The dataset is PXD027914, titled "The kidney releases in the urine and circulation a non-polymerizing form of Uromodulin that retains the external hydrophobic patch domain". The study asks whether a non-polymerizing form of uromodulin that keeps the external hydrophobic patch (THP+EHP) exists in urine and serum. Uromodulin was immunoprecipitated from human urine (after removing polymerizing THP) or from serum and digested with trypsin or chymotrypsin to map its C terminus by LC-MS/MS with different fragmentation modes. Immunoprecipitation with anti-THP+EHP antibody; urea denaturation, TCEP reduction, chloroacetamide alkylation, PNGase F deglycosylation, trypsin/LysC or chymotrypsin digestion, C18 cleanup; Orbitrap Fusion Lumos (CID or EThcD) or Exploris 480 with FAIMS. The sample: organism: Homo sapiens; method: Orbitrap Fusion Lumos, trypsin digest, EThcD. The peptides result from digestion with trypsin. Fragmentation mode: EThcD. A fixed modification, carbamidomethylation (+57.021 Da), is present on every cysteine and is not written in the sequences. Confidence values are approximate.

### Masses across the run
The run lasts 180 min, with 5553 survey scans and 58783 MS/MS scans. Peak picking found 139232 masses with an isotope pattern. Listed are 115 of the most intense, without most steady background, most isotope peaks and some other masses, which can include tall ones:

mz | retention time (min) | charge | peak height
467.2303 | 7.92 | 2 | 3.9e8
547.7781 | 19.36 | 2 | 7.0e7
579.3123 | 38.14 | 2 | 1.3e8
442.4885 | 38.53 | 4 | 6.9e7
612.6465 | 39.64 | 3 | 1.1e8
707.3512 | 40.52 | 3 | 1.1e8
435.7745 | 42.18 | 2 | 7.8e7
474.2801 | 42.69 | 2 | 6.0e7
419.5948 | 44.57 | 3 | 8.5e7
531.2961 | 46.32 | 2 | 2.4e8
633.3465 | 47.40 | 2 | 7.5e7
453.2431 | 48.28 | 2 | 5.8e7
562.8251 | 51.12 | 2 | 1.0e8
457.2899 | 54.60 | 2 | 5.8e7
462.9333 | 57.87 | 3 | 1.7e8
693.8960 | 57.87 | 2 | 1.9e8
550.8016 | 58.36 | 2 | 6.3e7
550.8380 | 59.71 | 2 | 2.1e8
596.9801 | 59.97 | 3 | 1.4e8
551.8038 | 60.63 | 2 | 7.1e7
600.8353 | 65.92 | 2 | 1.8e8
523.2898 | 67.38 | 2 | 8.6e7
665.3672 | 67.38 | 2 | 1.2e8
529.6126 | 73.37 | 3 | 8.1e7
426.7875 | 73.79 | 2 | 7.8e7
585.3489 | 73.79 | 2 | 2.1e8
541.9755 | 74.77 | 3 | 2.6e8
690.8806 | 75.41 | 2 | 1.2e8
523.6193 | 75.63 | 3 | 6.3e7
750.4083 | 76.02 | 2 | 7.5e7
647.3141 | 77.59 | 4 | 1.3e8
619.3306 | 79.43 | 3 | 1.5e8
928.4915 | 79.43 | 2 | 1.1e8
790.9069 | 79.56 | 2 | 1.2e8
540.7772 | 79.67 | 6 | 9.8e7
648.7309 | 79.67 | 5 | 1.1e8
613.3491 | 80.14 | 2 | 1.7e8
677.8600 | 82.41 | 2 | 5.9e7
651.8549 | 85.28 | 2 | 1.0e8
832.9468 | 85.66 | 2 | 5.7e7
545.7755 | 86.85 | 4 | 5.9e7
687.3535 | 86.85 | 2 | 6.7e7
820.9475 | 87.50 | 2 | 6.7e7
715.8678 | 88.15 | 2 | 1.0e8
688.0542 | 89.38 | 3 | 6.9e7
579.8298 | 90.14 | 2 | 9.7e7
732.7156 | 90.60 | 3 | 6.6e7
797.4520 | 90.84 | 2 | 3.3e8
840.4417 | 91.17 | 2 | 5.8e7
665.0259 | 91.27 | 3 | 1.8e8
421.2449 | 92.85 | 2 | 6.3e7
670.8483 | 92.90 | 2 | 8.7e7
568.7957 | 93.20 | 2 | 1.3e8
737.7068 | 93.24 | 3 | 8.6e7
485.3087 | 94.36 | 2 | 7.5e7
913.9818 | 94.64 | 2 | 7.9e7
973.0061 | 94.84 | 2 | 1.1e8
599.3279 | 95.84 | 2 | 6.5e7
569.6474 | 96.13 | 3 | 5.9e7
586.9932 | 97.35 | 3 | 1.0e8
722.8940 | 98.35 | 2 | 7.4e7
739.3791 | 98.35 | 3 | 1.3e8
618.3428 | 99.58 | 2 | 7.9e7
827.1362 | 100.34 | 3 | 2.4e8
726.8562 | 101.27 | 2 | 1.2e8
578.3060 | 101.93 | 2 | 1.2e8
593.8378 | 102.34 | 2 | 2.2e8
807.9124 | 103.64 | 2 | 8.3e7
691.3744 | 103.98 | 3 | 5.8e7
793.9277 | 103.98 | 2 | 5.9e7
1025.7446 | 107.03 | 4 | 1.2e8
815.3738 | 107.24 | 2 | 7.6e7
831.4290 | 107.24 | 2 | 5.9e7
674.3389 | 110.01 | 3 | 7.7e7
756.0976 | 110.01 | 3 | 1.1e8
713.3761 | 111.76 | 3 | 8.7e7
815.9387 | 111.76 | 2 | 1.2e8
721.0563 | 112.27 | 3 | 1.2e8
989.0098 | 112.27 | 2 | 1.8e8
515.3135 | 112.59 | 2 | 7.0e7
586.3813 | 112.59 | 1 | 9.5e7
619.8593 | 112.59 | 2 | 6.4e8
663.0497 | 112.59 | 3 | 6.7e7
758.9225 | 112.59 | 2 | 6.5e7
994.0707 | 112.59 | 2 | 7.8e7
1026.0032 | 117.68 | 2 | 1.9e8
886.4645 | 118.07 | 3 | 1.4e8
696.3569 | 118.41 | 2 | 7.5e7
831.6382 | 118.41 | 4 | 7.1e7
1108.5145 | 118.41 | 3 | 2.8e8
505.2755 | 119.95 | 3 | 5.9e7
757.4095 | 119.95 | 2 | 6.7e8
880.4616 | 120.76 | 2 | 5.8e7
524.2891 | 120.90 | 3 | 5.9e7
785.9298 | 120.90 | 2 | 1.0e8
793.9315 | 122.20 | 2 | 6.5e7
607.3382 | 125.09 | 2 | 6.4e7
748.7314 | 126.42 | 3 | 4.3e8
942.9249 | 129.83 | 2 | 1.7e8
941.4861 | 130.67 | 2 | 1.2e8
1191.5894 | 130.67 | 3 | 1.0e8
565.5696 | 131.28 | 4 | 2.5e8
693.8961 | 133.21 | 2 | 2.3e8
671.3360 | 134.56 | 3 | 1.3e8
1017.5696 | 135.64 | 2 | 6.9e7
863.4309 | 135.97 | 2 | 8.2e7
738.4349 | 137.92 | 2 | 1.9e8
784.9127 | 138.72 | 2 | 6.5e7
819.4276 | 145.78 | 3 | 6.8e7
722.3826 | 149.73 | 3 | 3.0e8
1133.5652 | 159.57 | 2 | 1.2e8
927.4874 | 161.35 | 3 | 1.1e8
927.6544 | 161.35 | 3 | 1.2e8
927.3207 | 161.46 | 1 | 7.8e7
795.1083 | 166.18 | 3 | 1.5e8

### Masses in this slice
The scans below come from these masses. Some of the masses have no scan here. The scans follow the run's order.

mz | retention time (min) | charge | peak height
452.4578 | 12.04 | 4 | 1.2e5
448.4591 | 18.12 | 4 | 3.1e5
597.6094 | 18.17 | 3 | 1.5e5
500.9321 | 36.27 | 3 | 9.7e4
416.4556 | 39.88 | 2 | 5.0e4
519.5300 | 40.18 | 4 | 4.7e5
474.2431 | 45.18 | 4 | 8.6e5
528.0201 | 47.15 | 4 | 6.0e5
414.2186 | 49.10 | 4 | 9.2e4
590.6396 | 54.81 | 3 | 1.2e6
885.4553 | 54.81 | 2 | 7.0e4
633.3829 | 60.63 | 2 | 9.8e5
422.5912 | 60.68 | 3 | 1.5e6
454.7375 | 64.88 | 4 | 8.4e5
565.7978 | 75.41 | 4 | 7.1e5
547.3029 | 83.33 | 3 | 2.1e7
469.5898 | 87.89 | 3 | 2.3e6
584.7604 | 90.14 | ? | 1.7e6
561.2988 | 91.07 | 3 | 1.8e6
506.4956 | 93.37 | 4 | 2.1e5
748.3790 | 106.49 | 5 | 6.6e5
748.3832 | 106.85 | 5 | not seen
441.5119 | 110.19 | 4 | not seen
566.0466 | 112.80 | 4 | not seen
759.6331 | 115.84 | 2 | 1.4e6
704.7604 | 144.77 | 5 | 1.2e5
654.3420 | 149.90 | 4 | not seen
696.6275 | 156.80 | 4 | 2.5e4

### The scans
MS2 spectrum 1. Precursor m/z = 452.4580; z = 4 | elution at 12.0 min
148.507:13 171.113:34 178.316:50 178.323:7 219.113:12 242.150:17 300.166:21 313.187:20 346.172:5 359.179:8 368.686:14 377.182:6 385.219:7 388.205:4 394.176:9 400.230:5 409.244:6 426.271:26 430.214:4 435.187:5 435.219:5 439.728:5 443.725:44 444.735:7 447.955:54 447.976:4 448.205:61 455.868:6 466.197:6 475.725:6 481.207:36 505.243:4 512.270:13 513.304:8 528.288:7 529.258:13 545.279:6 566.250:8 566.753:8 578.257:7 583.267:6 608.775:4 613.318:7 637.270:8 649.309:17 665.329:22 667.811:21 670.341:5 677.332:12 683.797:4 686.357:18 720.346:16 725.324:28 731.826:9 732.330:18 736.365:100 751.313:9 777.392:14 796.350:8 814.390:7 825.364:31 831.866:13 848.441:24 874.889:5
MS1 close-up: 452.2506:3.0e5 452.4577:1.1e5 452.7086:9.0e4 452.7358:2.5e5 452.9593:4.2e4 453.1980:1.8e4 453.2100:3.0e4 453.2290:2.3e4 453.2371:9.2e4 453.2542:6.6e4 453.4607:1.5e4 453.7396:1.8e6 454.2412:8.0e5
Fragment annotation: 455.868 [y11+++], 359.179 [z3 +EAR], 637.270 [z5 +YD], 751.313 [z6 +N], 566.250 [z9++ +HDK], 731.826 [z12++ +IAM(ox)], 796.350 [z13++ +E], 831.866 [z14++ +A], 346.172 [c3 +QAE], 677.332 [c6 +IAM(ox)], 814.390 [c7 +H], 529.258 [c9++ +DK], 667.811 [c11++ +NY], 725.324 [c12++ +D], 825.364 [c14++ +EA], 447.955 [precursor-H2O++++], 448.205 [precursor-NH3++++], 566.753 [z9++ M+1]
Top candidate: QAEIAM(ox)HDKNYDEAR
Confidence: 50%
Alternatives: QAELAM(ox)HDKNYDEAR (50%)
Leucine and isoleucine cannot be told apart here.
Further peaks fit a co-eluting peptide: FAGTQGPAR [z=2] - 219.113 [b2], 377.182 [b4], 400.230 [y4], 505.243 [b5], 528.288 [y5], 686.357 [y7]

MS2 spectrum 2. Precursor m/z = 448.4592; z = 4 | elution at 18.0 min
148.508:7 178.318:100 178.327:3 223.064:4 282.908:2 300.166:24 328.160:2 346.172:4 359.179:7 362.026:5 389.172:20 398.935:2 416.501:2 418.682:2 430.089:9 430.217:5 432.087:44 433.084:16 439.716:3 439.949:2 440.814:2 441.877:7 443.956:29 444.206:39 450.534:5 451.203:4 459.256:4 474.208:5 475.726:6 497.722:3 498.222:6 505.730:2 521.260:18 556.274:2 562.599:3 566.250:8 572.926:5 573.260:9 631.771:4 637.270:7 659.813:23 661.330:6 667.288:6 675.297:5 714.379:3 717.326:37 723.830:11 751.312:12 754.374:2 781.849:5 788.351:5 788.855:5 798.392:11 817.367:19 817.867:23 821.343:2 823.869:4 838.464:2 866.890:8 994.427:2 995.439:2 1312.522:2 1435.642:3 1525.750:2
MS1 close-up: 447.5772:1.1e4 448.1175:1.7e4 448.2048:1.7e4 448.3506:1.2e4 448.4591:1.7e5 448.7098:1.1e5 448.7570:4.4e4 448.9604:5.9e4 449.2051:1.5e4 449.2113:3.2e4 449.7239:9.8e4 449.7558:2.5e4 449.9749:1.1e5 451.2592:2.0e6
Fragment annotation: 505.730 [y8++], 675.297 [y11++ +AMH], 450.534 [y11+++], 359.179 [z3 +EAR], 474.208 [z4 +D], 637.270 [z5 +Y], 751.312 [z6 +N], 994.427 [z8 +DK], 497.722 [z8++], 566.250 [z9++ +H], 631.771 [z10++ +M], 667.288 [z11++ +A], 723.830 [z12++ +I], 788.351 [z13++ +E], 823.869 [z14++ +A], 346.172 [c3 +QAE], 459.256 [c4 +I], 661.330 [c6 +AM], 798.392 [c7 +H], 521.260 [c9++ +DK], 659.813 [c11++ +NY], 717.326 [c12++ +D], 781.849 [c13++ +E], 817.367 [c14++ +A], 995.439 [z8+H], 443.956 [precursor-H2O++++], 444.206 [precursor-NH3++++], 788.855 [z13++ M+1], 817.867 [c14++ M+1]
Top candidate: QAEIAMHDKNYDEAR
Confidence: 50%
Alternatives: QAELAMHDKNYDEAR (50%)
Leucine and isoleucine cannot be told apart here.

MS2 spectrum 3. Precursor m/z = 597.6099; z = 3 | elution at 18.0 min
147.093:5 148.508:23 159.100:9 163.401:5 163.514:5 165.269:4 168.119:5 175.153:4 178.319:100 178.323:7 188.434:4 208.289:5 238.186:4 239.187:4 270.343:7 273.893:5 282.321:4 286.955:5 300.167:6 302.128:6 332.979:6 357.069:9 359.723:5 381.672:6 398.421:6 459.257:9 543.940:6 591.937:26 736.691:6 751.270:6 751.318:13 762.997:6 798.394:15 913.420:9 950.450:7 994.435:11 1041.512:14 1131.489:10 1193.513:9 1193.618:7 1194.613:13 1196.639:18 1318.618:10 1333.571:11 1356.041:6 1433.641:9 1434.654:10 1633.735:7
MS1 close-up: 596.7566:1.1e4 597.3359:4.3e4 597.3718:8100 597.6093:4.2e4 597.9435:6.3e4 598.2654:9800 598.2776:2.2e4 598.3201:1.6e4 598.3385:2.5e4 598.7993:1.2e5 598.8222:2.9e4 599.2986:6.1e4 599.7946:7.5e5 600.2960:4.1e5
Fragment annotation: 159.100 [z1 +R], 751.318 [z6], 994.435 [z8 +DK], 1131.489 [z9 +H], 1333.571 [z11 +AM], 459.257 [c4], 798.394 [c7 +AMH], 913.420 [c8 +D], 1041.512 [c9 +K], 1318.618 [c11 +NY], 1433.641 [c12 +D], 1633.735 [c14 +EA], 591.937 [precursor-NH3+++], 1434.654 [c12 M+1]
Top candidate: QAEIAMHDKNYDEAR
Confidence: 50%
Alternatives: QAELAMHDKNYDEAR (50%)
Leucine and isoleucine cannot be told apart here.

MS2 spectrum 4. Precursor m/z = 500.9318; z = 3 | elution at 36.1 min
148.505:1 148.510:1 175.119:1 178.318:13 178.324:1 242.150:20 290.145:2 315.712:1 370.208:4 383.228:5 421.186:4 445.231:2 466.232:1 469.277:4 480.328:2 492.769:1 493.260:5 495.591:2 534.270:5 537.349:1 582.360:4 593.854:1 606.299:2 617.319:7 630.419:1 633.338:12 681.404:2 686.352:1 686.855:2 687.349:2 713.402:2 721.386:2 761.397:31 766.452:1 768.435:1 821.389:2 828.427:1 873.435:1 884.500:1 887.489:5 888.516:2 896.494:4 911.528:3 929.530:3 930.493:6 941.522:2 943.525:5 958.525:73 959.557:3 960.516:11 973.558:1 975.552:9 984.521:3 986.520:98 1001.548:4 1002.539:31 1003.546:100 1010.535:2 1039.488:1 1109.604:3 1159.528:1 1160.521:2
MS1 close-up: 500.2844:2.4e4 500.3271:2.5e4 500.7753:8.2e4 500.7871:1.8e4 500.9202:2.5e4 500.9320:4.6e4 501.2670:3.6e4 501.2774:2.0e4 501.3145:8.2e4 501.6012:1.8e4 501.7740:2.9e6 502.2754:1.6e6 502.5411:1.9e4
Fragment annotation: 606.299 [z5], 821.389 [z7 +SQ], 1159.528 [z11], 480.328 [c4], 537.349 [c5 +G], 681.404 [c7 +SG], 768.435 [c8 +S], 896.494 [c9 +Q], 1010.535 [c10 +N], 1109.604 [c11 +V], 686.352 [c13++ +DF], 686.855 [c13++ M+1]
Top candidate: VILHGSGSQNVDFK
Confidence: 90%
Further peaks fit a co-eluting peptide: IQQVLMDR [z=2] - 175.119 [y1], 242.150 [b2], 290.145 [y2], 370.208 [b3], 421.186 [y3], 469.277 [b4], 534.270 [y4], 582.360 [b5], 633.338 [y5], 713.402 [b6], 761.397 [y6], 828.427 [b7]

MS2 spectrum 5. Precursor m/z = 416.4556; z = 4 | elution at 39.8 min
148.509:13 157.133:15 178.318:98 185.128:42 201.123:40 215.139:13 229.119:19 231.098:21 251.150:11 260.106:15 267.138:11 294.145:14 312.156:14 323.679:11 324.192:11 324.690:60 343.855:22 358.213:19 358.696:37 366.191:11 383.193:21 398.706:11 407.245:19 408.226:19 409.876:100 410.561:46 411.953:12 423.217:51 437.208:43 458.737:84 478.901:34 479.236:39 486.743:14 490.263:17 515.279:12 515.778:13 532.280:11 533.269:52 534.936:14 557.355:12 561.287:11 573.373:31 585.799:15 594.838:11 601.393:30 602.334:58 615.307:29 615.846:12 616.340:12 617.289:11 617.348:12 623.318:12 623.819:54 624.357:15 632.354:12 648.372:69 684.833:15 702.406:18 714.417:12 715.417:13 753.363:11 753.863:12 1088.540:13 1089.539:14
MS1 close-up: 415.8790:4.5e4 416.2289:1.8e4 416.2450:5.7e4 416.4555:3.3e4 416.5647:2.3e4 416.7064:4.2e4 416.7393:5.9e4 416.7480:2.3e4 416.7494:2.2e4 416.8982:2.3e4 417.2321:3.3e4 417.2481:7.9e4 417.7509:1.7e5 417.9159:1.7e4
Fragment annotation: no assignments
Top candidate: no peptide assigned

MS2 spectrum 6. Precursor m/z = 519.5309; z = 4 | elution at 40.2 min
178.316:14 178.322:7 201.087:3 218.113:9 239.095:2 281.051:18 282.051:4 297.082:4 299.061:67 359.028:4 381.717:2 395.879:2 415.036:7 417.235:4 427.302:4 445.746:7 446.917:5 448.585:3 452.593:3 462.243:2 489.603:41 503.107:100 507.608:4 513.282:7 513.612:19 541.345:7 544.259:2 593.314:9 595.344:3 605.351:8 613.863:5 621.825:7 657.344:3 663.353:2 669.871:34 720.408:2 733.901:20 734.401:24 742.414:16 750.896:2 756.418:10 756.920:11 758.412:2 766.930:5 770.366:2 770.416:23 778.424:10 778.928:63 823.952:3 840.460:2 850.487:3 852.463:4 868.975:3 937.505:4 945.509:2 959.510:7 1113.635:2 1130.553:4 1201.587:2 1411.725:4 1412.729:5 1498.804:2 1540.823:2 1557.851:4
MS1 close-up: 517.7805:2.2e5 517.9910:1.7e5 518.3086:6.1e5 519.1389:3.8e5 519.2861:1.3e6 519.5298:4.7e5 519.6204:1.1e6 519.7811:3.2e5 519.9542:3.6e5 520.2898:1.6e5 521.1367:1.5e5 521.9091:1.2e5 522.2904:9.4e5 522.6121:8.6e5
Fragment annotation: 593.314 [y11++], 395.879 [y11+++], 621.825 [y12++ +G], 657.344 [y13++ +A], 462.243 [y14+++ +A], 945.509 [y19++], 544.259 [z5], 840.460 [z17++], 868.975 [z18++ +G], 937.505 [z19++ +H], 663.353 [z20+++ +N], 381.717 [b8++], 417.235 [b9++ +A], 445.746 [b10++ +G], 758.412 [b16++], 850.487 [c9], 595.344 [c13++], 766.930 [c16++ +TLE], 823.952 [c17++ +N], 852.463 [c18++ +G], 959.510 [c20++ +DV], 1498.804 [b16-NH3]
Top candidate: ANHGVIVAAGPGKTLENGDVR
Confidence: 99%

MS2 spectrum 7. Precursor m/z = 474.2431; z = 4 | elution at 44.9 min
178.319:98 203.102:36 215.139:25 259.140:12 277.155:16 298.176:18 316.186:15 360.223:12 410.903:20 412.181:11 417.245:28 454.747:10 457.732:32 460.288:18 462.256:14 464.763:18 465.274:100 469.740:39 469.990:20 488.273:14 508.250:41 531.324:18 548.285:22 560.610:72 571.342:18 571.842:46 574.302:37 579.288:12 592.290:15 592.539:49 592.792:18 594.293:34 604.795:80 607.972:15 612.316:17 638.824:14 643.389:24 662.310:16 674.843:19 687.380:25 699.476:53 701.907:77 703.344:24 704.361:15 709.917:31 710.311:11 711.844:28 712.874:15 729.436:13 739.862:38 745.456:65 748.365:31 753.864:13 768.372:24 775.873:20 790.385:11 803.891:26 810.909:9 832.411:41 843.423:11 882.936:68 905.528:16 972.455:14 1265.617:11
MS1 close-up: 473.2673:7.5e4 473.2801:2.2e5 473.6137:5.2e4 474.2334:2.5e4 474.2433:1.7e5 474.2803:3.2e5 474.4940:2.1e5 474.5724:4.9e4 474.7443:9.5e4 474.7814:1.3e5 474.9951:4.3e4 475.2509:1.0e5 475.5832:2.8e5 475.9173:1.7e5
Fragment annotation: 560.610 [y16+++], 594.293 [y17+++ +T], 687.380 [z6], 462.256 [z8++ +VH], 574.302 [z10++ +SH], 638.824 [z11++ +E], 739.862 [z13++ +MA], 768.372 [z14++ +G], 803.891 [z15++ +A], 215.139 [b2 +IT], 360.223 [c4], 417.245 [c5 +G], 548.285 [c6 +M], 748.365 [c8 +AE], 972.455 [c10 +SH], 604.795 [c12++ +VH], 662.310 [c13++ +D], 711.844 [c14++ +V], 775.873 [c15++ +Q], 832.411 [c16++ +I], 882.936 [c17++ +T], 571.342 [y5-NH3], 469.740 [precursor-H2O++++], 469.990 [precursor-NH3++++]
Top candidate: ITGAGMAESHVHDVQITK
Confidence: 99%
Further peaks fit a co-eluting peptide: TTLTAALTR [z=2] - 203.102 [b2], 316.186 [b3], 460.288 [y4], 488.273 [b5], 531.324 [y5], 745.456 [y7]

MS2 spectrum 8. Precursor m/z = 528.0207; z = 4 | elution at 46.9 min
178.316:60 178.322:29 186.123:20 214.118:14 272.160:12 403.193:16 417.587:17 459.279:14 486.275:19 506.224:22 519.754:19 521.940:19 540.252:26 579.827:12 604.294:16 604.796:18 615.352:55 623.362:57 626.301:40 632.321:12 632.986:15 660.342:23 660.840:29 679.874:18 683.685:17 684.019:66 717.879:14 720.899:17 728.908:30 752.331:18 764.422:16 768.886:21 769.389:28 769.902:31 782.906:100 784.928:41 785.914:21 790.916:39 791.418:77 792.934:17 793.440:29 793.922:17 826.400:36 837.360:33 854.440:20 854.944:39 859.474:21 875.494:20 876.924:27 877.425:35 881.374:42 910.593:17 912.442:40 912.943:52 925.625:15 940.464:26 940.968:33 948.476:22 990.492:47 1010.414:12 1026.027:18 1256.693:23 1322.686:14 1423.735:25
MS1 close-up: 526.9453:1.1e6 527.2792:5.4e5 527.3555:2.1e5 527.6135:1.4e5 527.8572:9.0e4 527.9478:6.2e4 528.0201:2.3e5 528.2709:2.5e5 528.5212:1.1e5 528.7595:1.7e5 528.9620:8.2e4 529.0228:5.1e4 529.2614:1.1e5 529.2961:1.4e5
Fragment annotation: 875.494 [y8], 623.362 [y11++ +EIK], 793.922 [y14++ +DPE], 948.476 [y17++ +DGH], 459.279 [z4], 859.474 [z8], 615.352 [z11++ +EIK], 679.874 [z12++ +E], 785.914 [z14++ +DP], 854.440 [z15++ +H], 940.464 [z17++ +DG], 660.342 [z18+++ +V], 214.118 [b2 +NV], 403.193 [c4], 540.252 [c5 +H], 752.331 [c7 +DP], 881.374 [c8 +E], 1010.414 [c9 +E], 626.301 [c11++ +IK], 768.886 [c14++ +TAI], 826.400 [c15++ +D], 876.924 [c16++ +T], 912.442 [c17++ +A], 990.492 [c18++ +R], 186.123 [a2], 769.389 [c14++ M+1], 854.944 [z15++ M+1], 877.425 [c16++ M+1], 912.943 [c17++ M+1], 940.968 [z17++ M+1]
Top candidate: NVDGHDPEEIKTAIDTARK
Confidence: 99%

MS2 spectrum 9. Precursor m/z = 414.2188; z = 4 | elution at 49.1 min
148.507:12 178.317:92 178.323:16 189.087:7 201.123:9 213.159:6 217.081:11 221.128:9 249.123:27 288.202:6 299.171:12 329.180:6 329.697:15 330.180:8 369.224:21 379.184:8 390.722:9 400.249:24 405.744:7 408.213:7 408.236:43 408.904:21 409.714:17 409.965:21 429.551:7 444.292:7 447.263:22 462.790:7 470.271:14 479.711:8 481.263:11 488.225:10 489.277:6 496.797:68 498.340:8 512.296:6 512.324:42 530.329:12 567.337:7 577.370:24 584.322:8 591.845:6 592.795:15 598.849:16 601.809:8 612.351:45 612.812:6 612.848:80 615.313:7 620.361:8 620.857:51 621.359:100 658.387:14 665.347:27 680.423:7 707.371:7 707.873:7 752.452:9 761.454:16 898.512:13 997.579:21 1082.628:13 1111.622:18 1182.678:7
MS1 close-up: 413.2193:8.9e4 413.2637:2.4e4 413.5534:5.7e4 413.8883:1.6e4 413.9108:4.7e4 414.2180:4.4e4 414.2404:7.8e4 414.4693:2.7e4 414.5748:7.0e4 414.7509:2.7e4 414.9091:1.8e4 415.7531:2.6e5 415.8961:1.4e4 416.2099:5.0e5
Fragment annotation: 369.224 [y3 +PPR], 470.271 [y4 +T], 567.337 [z5], 680.423 [z6 +L], 707.371 [z12++], 479.711 [b8++], 592.795 [b10++ +LL], 379.184 [c3 +SHH], 488.225 [c8++], 409.714 [precursor-H2O++++], 409.965 [precursor-H2O++++ M+1], 707.873 [z12++ M+1]
Top candidate: SHHQAYAYLLTPPR
Confidence: 90%

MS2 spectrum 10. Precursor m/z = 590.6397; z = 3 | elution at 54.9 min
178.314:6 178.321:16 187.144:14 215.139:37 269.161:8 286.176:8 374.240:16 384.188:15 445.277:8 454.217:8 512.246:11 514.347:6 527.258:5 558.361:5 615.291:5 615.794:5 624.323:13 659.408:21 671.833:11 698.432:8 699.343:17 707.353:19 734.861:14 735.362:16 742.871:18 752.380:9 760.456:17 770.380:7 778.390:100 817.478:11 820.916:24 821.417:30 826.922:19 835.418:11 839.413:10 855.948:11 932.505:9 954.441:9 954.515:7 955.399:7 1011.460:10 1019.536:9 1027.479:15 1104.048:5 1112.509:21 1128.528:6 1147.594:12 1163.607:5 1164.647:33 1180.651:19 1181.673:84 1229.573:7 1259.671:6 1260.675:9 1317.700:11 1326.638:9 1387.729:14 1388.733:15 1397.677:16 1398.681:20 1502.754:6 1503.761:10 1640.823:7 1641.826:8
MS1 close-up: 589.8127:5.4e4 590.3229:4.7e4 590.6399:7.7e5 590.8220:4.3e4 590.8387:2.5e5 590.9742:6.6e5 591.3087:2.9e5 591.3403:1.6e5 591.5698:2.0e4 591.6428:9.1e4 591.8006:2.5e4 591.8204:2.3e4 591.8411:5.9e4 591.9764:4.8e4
Fragment annotation: 527.258 [y5], 1027.479 [y10], 1128.528 [y11 +T], 1229.573 [y12 +T], 615.291 [y12++], 671.833 [y13++ +I], 707.353 [y14++ +A], 742.871 [y15++ +A], 778.390 [y16++ +A], 454.217 [z4], 624.323 [z6 +LG], 752.380 [z7 +Q], 839.413 [z8 +S], 954.441 [z9 +D], 1011.460 [z10 +G], 1112.509 [z11 +T], 1326.638 [z13 +IT], 1397.677 [z14 +A], 699.343 [z14++], 734.861 [z15++ +A], 770.380 [z16++ +A], 826.922 [z17++ +L], 215.139 [b2 +TL], 286.176 [b3 +A], 374.240 [c4], 445.277 [c5 +A], 558.361 [c6 +I], 659.408 [c7 +T], 760.456 [c8 +T], 817.478 [c9 +G], 932.505 [c10 +D], 1019.536 [c11 +S], 1147.594 [c12 +Q], 1260.675 [c13 +L], 1317.700 [c14 +G], 1388.733 [c15 +A], 1503.761 [c16 +D], 1640.823 [c17 +H], 820.916 [c17++], 269.161 [z2+H], 384.188 [z3+H], 512.246 [z5+H], 1398.681 [z14+H], 1259.671 [c13-H], 1387.729 [c15-H], 1502.754 [c16-H], 187.144 [a2], 615.794 [y12++ M+1], 735.362 [z15++ M+1], 821.417 [c17++ M+1], 1641.826 [c17 M+1]
Top candidate: TLAAAITTGDSQLGADHK
Confidence: 99%

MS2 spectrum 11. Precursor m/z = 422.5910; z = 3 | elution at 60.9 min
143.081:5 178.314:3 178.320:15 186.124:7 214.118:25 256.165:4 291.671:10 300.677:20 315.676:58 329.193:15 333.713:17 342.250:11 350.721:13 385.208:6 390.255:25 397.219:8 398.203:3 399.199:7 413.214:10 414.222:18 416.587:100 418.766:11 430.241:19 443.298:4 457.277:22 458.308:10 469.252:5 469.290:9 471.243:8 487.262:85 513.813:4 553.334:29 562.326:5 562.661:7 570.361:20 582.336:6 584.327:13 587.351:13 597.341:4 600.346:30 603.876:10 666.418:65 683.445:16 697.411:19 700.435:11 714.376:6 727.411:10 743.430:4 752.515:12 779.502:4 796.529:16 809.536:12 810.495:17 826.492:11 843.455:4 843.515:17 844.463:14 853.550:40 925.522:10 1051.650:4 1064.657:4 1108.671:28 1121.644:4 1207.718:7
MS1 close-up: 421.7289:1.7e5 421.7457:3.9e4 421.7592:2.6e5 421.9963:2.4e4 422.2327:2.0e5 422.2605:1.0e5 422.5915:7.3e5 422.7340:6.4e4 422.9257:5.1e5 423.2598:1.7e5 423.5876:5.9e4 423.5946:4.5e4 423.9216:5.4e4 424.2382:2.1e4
Fragment annotation: 329.193 [y3 +PGR], 430.241 [y4 +T], 487.262 [y5 +G], 600.346 [y6 +I], 300.677 [y6++], 414.222 [z4], 471.243 [z5 +G], 584.327 [z6 +I], 697.411 [z7 +L], 810.495 [z8 +I], 925.522 [z9 +D], 1121.644 [z11 +VP], 553.334 [b5], 666.418 [b6 +L], 333.713 [b6++], 779.502 [b7 +I], 390.255 [b7++], 418.766 [b8++ +G], 469.290 [b9++ +T], 342.250 [c3 +KVP], 457.277 [c4 +D], 570.361 [c5 +I], 683.445 [c6 +L], 796.529 [c7 +I], 853.550 [c8 +G], 1051.650 [c10 +TP], 1108.671 [c11 +G], 413.214 [y4-NH3], 469.252 [y5-H2O], 582.336 [y6-H2O], 291.671 [y6-H2O++], 416.587 [precursor-H2O+++]
Top candidate: KVPDILIGTPGR
Confidence: 99%

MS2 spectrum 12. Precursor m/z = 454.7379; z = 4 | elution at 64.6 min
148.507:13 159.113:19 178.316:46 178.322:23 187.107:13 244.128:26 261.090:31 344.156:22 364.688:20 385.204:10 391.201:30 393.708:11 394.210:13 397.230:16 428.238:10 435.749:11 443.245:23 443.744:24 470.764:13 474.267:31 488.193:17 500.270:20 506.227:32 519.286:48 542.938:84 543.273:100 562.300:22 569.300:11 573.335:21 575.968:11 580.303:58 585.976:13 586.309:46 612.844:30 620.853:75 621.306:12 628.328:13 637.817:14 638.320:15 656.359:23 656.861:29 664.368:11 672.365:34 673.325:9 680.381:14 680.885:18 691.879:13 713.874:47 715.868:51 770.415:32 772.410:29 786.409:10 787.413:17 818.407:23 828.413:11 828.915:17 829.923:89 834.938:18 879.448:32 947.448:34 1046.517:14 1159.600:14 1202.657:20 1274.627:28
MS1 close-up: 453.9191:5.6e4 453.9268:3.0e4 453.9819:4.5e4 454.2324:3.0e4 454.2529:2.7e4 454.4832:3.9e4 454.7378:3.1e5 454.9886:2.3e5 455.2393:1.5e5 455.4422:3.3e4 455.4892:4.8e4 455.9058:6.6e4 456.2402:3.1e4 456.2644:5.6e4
Fragment annotation: 620.853 [y10++], 664.368 [y11++ +S], 443.245 [y11+++], 519.286 [y13+++ +ID], 562.300 [y14+++ +E], 435.749 [z7++], 500.270 [z8++ +E], 612.844 [z10++ +KP], 656.359 [z11++ +S], 713.874 [z12++ +D], 770.415 [z13++ +I], 834.938 [z14++ +E], 261.090 [b2 +ME], 391.201 [c3 +MEI], 506.227 [c4 +D], 818.407 [c7 +SKP], 947.448 [c8 +E], 1046.517 [c9 +V], 1159.600 [c10 +L], 580.303 [c10++], 1274.627 [c11 +D], 637.817 [c11++], 715.868 [c12++ +R], 772.410 [c13++ +L], 829.923 [c14++ +D], 344.156 [b6-NH3++], 638.320 [c11++ M+1], 656.861 [z11++ M+1]
Top candidate: MEIDSKPEVLDRLDR
Confidence: 99%

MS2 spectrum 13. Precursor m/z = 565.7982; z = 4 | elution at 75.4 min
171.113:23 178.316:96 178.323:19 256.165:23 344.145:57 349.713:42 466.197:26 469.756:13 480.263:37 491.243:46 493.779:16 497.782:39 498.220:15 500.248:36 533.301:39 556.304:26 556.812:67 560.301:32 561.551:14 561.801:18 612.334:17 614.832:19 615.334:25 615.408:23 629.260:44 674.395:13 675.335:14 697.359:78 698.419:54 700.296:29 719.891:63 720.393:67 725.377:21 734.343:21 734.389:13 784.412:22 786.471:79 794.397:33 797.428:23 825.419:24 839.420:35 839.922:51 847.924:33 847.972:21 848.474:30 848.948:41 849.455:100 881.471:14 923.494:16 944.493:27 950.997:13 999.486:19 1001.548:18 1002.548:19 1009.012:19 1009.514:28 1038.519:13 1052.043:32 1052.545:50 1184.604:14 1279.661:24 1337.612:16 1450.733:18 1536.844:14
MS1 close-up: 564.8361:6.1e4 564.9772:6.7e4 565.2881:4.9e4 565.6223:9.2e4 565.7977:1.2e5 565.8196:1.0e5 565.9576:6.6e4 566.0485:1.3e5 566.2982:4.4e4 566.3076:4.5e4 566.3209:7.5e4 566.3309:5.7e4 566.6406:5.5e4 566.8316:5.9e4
Fragment annotation: 674.395 [z6], 612.334 [z11++], 944.493 [z17++], 1009.012 [z18++ +E], 171.113 [b2 +AV], 923.494 [c9], 1038.519 [c10 +D], 1279.661 [c12 +QL], 697.359 [c13++ +N], 1450.733 [c14 +G], 794.397 [c15++ +H], 950.997 [c18++ +IVT], 1052.043 [c20++ +TT], 560.301 [y5-NH3], 1009.514 [z18++ M+1], 1052.545 [c20++ M+1]
Top candidate: AVGEDIAHIDQLNGHIVTTTR
Confidence: 99%
Further peaks fit a co-eluting peptide: IINEPTAAALAYGM(ox)DK [z=3] - 466.197 [y4], 629.260 [y5], 700.296 [y6], 881.471 [b9]

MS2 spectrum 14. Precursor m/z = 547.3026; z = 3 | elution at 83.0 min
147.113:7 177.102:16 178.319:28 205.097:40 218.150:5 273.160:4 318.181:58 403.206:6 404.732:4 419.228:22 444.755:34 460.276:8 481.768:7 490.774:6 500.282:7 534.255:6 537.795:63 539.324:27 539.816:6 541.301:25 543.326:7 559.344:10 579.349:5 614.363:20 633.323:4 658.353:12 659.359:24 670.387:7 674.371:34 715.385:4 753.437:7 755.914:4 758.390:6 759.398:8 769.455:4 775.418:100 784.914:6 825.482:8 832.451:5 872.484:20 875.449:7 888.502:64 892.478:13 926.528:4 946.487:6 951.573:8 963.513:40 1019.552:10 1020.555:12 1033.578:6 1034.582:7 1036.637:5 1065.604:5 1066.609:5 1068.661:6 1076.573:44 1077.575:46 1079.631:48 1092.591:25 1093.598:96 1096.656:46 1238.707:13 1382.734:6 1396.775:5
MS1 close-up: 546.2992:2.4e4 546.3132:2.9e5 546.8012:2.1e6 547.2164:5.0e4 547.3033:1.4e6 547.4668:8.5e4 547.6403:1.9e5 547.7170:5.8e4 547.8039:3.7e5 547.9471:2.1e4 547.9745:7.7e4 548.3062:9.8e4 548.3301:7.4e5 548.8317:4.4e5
Fragment annotation: 147.113 [y1 +K], 419.228 [y4 +SAN], 832.451 [y8], 403.206 [z4], 715.385 [z7 +AIQ], 1382.734 [z13], 825.482 [c7], 926.528 [c8 +T], 1238.707 [c11 +AIQ], 1396.775 [c13 +SA], 892.478 [b8-NH3], 963.513 [b9-NH3], 541.301 [precursor-H2O+++]
Top candidate: QLEPVLQTAIQSANK
Confidence: 90%
Further peaks fit a co-eluting peptide: GFLTDVEIAK [z=2] - 205.097 [b2], 218.150 [y2], 318.181 [b3], 460.276 [y4], 534.255 [b5], 559.344 [y5], 633.323 [b6], 674.371 [y6], 775.418 [y7], 875.449 [b8], 888.502 [y8], 946.487 [b9]

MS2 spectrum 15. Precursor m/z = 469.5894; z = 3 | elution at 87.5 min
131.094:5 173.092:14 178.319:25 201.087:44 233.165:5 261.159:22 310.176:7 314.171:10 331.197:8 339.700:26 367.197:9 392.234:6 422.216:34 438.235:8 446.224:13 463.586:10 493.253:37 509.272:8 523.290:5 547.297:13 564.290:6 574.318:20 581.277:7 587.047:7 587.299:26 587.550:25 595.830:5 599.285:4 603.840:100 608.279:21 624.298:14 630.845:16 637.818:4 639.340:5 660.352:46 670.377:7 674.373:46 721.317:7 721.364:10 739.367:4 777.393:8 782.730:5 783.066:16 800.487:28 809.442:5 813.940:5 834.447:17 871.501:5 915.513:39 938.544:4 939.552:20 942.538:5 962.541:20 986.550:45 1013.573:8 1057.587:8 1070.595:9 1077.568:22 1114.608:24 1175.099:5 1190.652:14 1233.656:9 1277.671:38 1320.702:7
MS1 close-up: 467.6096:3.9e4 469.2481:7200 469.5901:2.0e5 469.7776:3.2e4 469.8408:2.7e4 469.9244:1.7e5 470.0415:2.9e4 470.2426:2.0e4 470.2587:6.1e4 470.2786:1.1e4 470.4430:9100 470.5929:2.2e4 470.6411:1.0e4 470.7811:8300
Fragment annotation: 310.176 [y2 +YK], 367.197 [y3 +G], 438.235 [y4 +A], 509.272 [y5 +A], 624.298 [y6 +D], 547.297 [y10++], 603.840 [y11++ +L], 131.094 [z1 +K], 422.216 [z4 +AGY], 493.253 [z5 +A], 608.279 [z6 +D], 721.364 [z7 +L], 834.447 [z8 +L], 962.541 [z9 +K], 1077.568 [z10 +D], 1190.652 [z11 +L], 595.830 [z11++], 660.352 [z12++ +E], 201.087 [b2 +AE], 314.171 [b3 +L], 670.377 [b6 +DKL], 392.234 [b7++ +L], 331.197 [c3 +AEL], 446.224 [c4 +D], 574.318 [c5 +K], 800.487 [c7 +LL], 915.513 [c8 +D], 986.550 [c9 +A], 1057.587 [c10 +A], 1114.608 [c11 +G], 1277.671 [c12 +Y], 639.340 [c12++], 1320.702 [z12+H], 173.092 [a2], 463.586 [precursor-H2O+++]
Top candidate: AELDKLLDAAGYK
Confidence: 99%

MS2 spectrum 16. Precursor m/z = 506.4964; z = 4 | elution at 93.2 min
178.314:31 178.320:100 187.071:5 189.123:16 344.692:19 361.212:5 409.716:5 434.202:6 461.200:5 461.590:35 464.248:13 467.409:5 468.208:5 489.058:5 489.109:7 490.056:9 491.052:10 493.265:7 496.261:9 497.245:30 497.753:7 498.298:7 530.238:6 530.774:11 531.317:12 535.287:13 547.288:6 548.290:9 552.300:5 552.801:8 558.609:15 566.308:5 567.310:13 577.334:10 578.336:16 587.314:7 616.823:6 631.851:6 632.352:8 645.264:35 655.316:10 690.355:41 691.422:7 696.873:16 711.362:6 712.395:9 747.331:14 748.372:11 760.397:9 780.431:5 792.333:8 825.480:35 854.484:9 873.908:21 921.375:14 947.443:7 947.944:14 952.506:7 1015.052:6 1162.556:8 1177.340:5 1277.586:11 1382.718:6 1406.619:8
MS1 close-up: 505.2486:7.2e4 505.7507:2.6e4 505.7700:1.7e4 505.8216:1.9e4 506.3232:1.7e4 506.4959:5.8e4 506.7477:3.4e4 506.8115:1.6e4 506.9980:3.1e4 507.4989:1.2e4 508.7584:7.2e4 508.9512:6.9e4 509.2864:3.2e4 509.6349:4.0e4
Fragment annotation: 558.609 [y13+++], 531.317 [z4], 552.300 [z9++], 616.823 [z10++ +E], 690.355 [z11++ +F], 530.238 [c3 +YWY], 645.264 [c4 +D], 792.333 [c5 +F], 921.375 [c6 +E], 1162.556 [c8 +LK], 1277.586 [c9 +D], 1406.619 [c10 +E], 747.331 [c11++ +S], 873.908 [c13++ +RP], 947.443 [c14++ +F], 947.944 [c14++ M+1]
Top candidate: YWYDFELKDESRPFK
Confidence: 99%

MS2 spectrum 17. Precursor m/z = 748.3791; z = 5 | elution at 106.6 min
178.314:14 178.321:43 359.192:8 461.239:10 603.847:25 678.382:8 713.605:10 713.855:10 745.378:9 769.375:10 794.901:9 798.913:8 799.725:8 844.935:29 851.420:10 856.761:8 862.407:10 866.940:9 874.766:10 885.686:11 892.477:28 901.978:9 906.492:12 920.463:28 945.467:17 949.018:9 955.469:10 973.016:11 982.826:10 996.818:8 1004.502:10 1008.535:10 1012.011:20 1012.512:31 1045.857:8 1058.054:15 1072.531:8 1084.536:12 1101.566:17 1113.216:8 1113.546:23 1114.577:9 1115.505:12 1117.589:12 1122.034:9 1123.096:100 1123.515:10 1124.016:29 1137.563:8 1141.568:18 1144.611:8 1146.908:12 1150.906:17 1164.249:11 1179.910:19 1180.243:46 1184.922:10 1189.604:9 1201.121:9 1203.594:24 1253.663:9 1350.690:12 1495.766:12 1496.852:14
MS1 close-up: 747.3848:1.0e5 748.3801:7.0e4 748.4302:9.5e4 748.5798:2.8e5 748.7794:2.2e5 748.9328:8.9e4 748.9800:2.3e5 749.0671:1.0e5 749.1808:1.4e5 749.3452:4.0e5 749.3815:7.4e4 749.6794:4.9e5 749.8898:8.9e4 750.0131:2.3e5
Fragment annotation: 359.192 [y7++], 955.469 [y19++], 1012.011 [y20++ +I], 1137.563 [y23++ +GGH], 1146.908 [y35+++], 769.375 [z15++], 862.407 [z17++ +EG], 1072.531 [z21++], 874.766 [z27+++], 982.826 [z31+++], 1141.568 [z35+++], 1179.910 [z36+++ +D], 678.382 [c6], 906.492 [c8 +DI], 1117.589 [c11 +GPG], 866.940 [c18++], 973.016 [c20++ +IV], 1008.535 [c21++ +A], 1101.566 [c23++ +EG], 1045.857 [c32+++], 1113.216 [c34+++ +DS], 1150.906 [c35+++ +L], 1203.594 [c37+++ +TG], 1012.512 [y20++ M+1], 1113.546 [c34+++ M+1], 1180.243 [z36+++ M+1]
Top candidate: LADYVVDIGPGAGVHGGHIVAEGTPAEVMAHPDSLTGK
Confidence: 90%

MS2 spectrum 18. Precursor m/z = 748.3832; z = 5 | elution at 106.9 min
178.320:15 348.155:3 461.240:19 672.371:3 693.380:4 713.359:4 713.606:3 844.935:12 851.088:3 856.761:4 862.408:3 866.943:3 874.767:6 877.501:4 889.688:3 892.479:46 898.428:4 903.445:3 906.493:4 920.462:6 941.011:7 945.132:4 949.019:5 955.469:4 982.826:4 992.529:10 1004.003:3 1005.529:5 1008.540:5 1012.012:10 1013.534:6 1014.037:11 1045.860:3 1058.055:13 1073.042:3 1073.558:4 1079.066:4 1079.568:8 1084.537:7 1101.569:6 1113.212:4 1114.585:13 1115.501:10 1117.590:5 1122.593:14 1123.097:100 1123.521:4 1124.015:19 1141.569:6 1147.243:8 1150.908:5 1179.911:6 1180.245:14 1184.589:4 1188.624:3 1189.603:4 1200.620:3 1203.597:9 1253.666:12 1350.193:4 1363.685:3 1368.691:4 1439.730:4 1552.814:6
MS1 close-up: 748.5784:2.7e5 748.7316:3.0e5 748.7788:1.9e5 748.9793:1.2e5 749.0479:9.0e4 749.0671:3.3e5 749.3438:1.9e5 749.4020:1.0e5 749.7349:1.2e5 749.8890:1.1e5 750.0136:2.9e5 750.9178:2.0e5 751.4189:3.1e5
Same precursor as scan 17 and at about the same time. Recurring here: scan 17's c37+++, y19++, y20++, z17++, z27+++, z31+++, z35+++ and z36+++.
Fragment annotation: 955.469 [y19++], 1012.012 [y20++ +I], 862.408 [z17++], 1004.003 [z20++ +IVA], 851.088 [z26+++], 874.767 [z27+++ +A], 945.132 [z30+++ +GPG], 982.826 [z31+++ +I], 1141.569 [z35+++], 1179.911 [z36+++ +D], 906.493 [c8], 1117.590 [c11 +GPG], 1188.624 [c12 +A], 866.943 [c18++], 1008.540 [c21++ +IVA], 1101.569 [c23++ +EG], 1200.620 [c25++ +TP], 1350.193 [c28++ +AEV], 1045.860 [c32+++], 1113.212 [c34+++ +DS], 1150.908 [c35+++ +L], 1184.589 [c36+++ +T], 1203.597 [c37+++ +G], 1180.245 [z36+++ M+1]
Top candidate: LADYVVDIGPGAGVHGGHIVAEGTPAEVMAHPDSLTGK
Confidence: 90%

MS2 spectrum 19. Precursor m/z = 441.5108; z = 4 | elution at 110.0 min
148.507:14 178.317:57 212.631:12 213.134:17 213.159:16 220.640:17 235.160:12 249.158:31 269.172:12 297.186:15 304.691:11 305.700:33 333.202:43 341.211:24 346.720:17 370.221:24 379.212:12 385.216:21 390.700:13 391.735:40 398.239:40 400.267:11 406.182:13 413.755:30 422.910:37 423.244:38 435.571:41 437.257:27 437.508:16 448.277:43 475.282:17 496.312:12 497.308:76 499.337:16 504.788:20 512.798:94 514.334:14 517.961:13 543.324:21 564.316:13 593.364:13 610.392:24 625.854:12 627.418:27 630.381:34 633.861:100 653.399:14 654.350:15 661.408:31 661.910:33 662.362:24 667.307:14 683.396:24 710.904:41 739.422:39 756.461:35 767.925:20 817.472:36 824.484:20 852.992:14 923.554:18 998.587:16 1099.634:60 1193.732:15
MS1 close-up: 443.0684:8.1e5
Fragment annotation: 220.640 [y3++ +HRK], 341.211 [y6++ +GAL], 391.735 [y7++ +T], 448.277 [y8++ +I], 512.798 [y9++ +E], 385.216 [y10+++ +E], 633.861 [y11++ +L], 422.910 [y11+++], 683.396 [y12++ +V], 212.631 [z3++ +HRK], 269.172 [z4++ +L], 304.691 [z5++ +A], 333.202 [z6++ +G], 504.788 [z9++ +EIT], 625.854 [z11++ +LE], 710.904 [z13++ +AV], 767.925 [z14++ +N], 213.159 [b2 +VL], 398.239 [b4 +NA], 497.308 [b5 +V], 610.392 [b6 +L], 514.334 [c5], 627.418 [c6 +L], 756.461 [c7 +E], 998.587 [c9 +EI], 1099.634 [c10 +T], 817.472 [c15++], 423.244 [y3-NH3], 593.364 [b6-NH3], 437.257 [precursor-NH3++++], 437.508 [precursor-NH3++++ M+1]
Top candidate: VLNAVLEEITGALHRK
Confidence: 99%

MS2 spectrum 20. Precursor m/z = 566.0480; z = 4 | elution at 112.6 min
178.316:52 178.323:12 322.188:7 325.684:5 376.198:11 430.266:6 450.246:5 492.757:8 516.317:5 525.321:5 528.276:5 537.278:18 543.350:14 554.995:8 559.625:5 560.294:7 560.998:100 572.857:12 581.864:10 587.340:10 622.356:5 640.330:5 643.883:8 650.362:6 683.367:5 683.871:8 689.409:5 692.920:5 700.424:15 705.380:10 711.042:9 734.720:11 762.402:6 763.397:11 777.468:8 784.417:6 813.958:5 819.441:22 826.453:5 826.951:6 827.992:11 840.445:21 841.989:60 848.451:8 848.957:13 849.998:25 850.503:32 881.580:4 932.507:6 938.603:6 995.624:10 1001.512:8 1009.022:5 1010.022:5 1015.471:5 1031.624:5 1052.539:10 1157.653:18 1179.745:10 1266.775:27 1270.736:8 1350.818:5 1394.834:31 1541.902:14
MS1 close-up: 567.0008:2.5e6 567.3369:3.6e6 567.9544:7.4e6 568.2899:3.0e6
Fragment annotation: 763.397 [z13++], 1001.512 [z17++], 622.356 [c5], 1015.471 [c8 +DDY], 1009.022 [c17++], 1052.539 [c18++ +S], 932.507 [y8-H2O], 705.380 [y12-NH3++], 762.402 [y13-H2O++]
Top candidate: DKFTLDDYLSLTHIHISSR
Confidence: 45%

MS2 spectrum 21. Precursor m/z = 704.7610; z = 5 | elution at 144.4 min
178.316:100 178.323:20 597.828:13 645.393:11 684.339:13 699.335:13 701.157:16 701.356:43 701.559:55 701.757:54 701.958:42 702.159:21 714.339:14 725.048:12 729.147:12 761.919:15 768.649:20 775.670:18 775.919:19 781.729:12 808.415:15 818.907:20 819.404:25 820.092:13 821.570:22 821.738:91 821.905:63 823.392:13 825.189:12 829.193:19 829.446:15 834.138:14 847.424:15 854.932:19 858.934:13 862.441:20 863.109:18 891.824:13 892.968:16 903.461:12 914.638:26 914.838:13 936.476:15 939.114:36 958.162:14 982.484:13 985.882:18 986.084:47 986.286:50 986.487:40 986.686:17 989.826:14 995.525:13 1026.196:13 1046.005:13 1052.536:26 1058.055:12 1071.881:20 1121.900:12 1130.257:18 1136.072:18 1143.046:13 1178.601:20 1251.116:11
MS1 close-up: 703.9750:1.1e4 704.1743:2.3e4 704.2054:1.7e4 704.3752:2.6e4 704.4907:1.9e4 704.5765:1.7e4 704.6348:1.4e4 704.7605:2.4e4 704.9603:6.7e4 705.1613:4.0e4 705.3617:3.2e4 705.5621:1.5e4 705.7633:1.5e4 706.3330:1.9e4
Fragment annotation: 854.932 [y14++], 725.048 [y18+++], 958.162 [y25+++], 903.461 [z15++], 781.729 [z20+++], 862.441 [z22+++ +EL], 1052.536 [z28+++], 936.476 [c9], 1178.601 [c11 +EL], 1136.072 [c21++], 1251.116 [c23++ +TE], 701.157 [precursor-H2O^5], 701.356 [precursor-NH3^5], 701.559 [precursor-NH3^5 M+1], 701.757 [precursor-NH3^5 M+2], 701.958 [precursor-NH3^5 M+3]
Top candidate: QYGTPTTVAELADHTLLGFTHTETLNHWPLR
Confidence: 90%

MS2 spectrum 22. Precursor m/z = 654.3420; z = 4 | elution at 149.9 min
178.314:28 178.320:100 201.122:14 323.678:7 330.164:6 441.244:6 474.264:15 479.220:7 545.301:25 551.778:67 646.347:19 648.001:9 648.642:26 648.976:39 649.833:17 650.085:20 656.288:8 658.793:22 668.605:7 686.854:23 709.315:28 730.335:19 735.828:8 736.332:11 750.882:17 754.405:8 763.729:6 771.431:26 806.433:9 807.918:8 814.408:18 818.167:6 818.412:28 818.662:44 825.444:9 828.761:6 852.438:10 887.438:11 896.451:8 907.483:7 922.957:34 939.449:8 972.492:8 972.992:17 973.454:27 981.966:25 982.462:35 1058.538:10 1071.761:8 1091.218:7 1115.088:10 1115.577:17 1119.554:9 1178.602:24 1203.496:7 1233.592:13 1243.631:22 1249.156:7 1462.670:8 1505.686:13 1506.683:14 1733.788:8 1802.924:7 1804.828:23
Fragment annotation: 1119.554 [z9], 686.854 [z11++ +RP], 750.882 [z12++ +Q], 887.438 [z14++ +SW], 922.957 [z15++ +A], 972.492 [z16++ +V], 441.244 [b5], 754.405 [b8 +VDV], 825.444 [b9 +A], 771.431 [c8], 1115.577 [c11 +ASW], 1243.631 [c12 +Q], 907.483 [c17++], 1178.602 [c21++], 649.833 [precursor-H2O++++], 650.085 [precursor-NH3++++], 972.992 [z16++ M+1]
Top candidate: GAQAIVDVASWQRPAVFDWLQEK
Confidence: 90%

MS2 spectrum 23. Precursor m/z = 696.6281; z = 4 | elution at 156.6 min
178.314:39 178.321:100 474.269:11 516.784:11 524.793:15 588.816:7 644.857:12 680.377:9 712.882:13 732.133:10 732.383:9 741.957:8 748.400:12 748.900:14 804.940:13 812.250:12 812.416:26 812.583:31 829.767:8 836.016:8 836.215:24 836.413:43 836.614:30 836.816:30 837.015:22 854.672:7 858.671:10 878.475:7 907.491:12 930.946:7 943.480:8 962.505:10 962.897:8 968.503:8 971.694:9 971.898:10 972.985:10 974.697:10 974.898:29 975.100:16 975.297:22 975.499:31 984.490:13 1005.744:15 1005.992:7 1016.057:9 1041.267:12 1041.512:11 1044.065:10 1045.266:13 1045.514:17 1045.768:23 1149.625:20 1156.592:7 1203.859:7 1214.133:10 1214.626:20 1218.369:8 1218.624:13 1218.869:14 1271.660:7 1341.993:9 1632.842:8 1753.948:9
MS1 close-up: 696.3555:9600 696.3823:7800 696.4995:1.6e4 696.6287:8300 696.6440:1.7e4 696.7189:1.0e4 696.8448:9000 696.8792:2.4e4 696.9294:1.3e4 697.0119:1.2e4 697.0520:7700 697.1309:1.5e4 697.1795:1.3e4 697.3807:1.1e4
Fragment annotation: 474.269 [y8++], 524.793 [y9++ +T], 712.882 [y12++ +YNV], 748.400 [y13++ +A], 804.940 [y14++ +L], 878.475 [y15++ +F], 516.784 [z9++], 1214.133 [z22++], 1149.625 [c21++], 748.900 [y13++ M+1], 1214.626 [z22++ M+1]
Top candidate: VLQQAGFNLGFLAYNVTHPPLDQLK
Confidence: 90%

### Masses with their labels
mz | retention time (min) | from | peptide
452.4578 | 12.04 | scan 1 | QAEIAM(ox)HDKNYDEAR (I or L uncertain)
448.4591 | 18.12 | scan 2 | QAEIAMHDKNYDEAR (I or L uncertain)
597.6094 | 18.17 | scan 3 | QAEIAMHDKNYDEAR (I or L uncertain)
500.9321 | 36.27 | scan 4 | VILHGSGSQNVDFK
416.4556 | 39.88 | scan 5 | unassigned
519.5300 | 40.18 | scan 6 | ANHGVIVAAGPGKTLENGDVR
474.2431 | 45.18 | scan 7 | ITGAGMAESHVHDVQITK
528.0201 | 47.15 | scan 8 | NVDGHDPEEIKTAIDTARK
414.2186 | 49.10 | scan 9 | SHHQAYAYLLTPPR
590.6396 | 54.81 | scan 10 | TLAAAITTGDSQLGADHK
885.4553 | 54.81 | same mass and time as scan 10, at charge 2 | TLAAAITTGDSQLGADHK
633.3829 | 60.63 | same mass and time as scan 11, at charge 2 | KVPDILIGTPGR
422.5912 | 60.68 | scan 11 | KVPDILIGTPGR
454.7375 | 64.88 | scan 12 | MEIDSKPEVLDRLDR
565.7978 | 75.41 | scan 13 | AVGEDIAHIDQLNGHIVTTTR
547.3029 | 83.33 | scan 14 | QLEPVLQTAIQSANK
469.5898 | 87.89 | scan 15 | AELDKLLDAAGYK
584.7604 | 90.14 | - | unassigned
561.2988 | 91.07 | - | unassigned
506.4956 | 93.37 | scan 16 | YWYDFELKDESRPFK
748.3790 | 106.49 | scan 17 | LADYVVDIGPGAGVHGGHIVAEGTPAEVMAHPDSLTGK
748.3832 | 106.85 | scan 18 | LADYVVDIGPGAGVHGGHIVAEGTPAEVMAHPDSLTGK
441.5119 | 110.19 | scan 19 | VLNAVLEEITGALHRK
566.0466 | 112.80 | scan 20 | DKFTLDDYLSLTHIHISSR (only a guess)
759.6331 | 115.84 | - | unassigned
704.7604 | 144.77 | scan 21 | QYGTPTTVAELADHTLLGFTHTETLNHWPLR
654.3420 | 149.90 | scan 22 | GAQAIVDVASWQRPAVFDWLQEK
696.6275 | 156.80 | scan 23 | VLQQAGFNLGFLAYNVTHPPLDQLK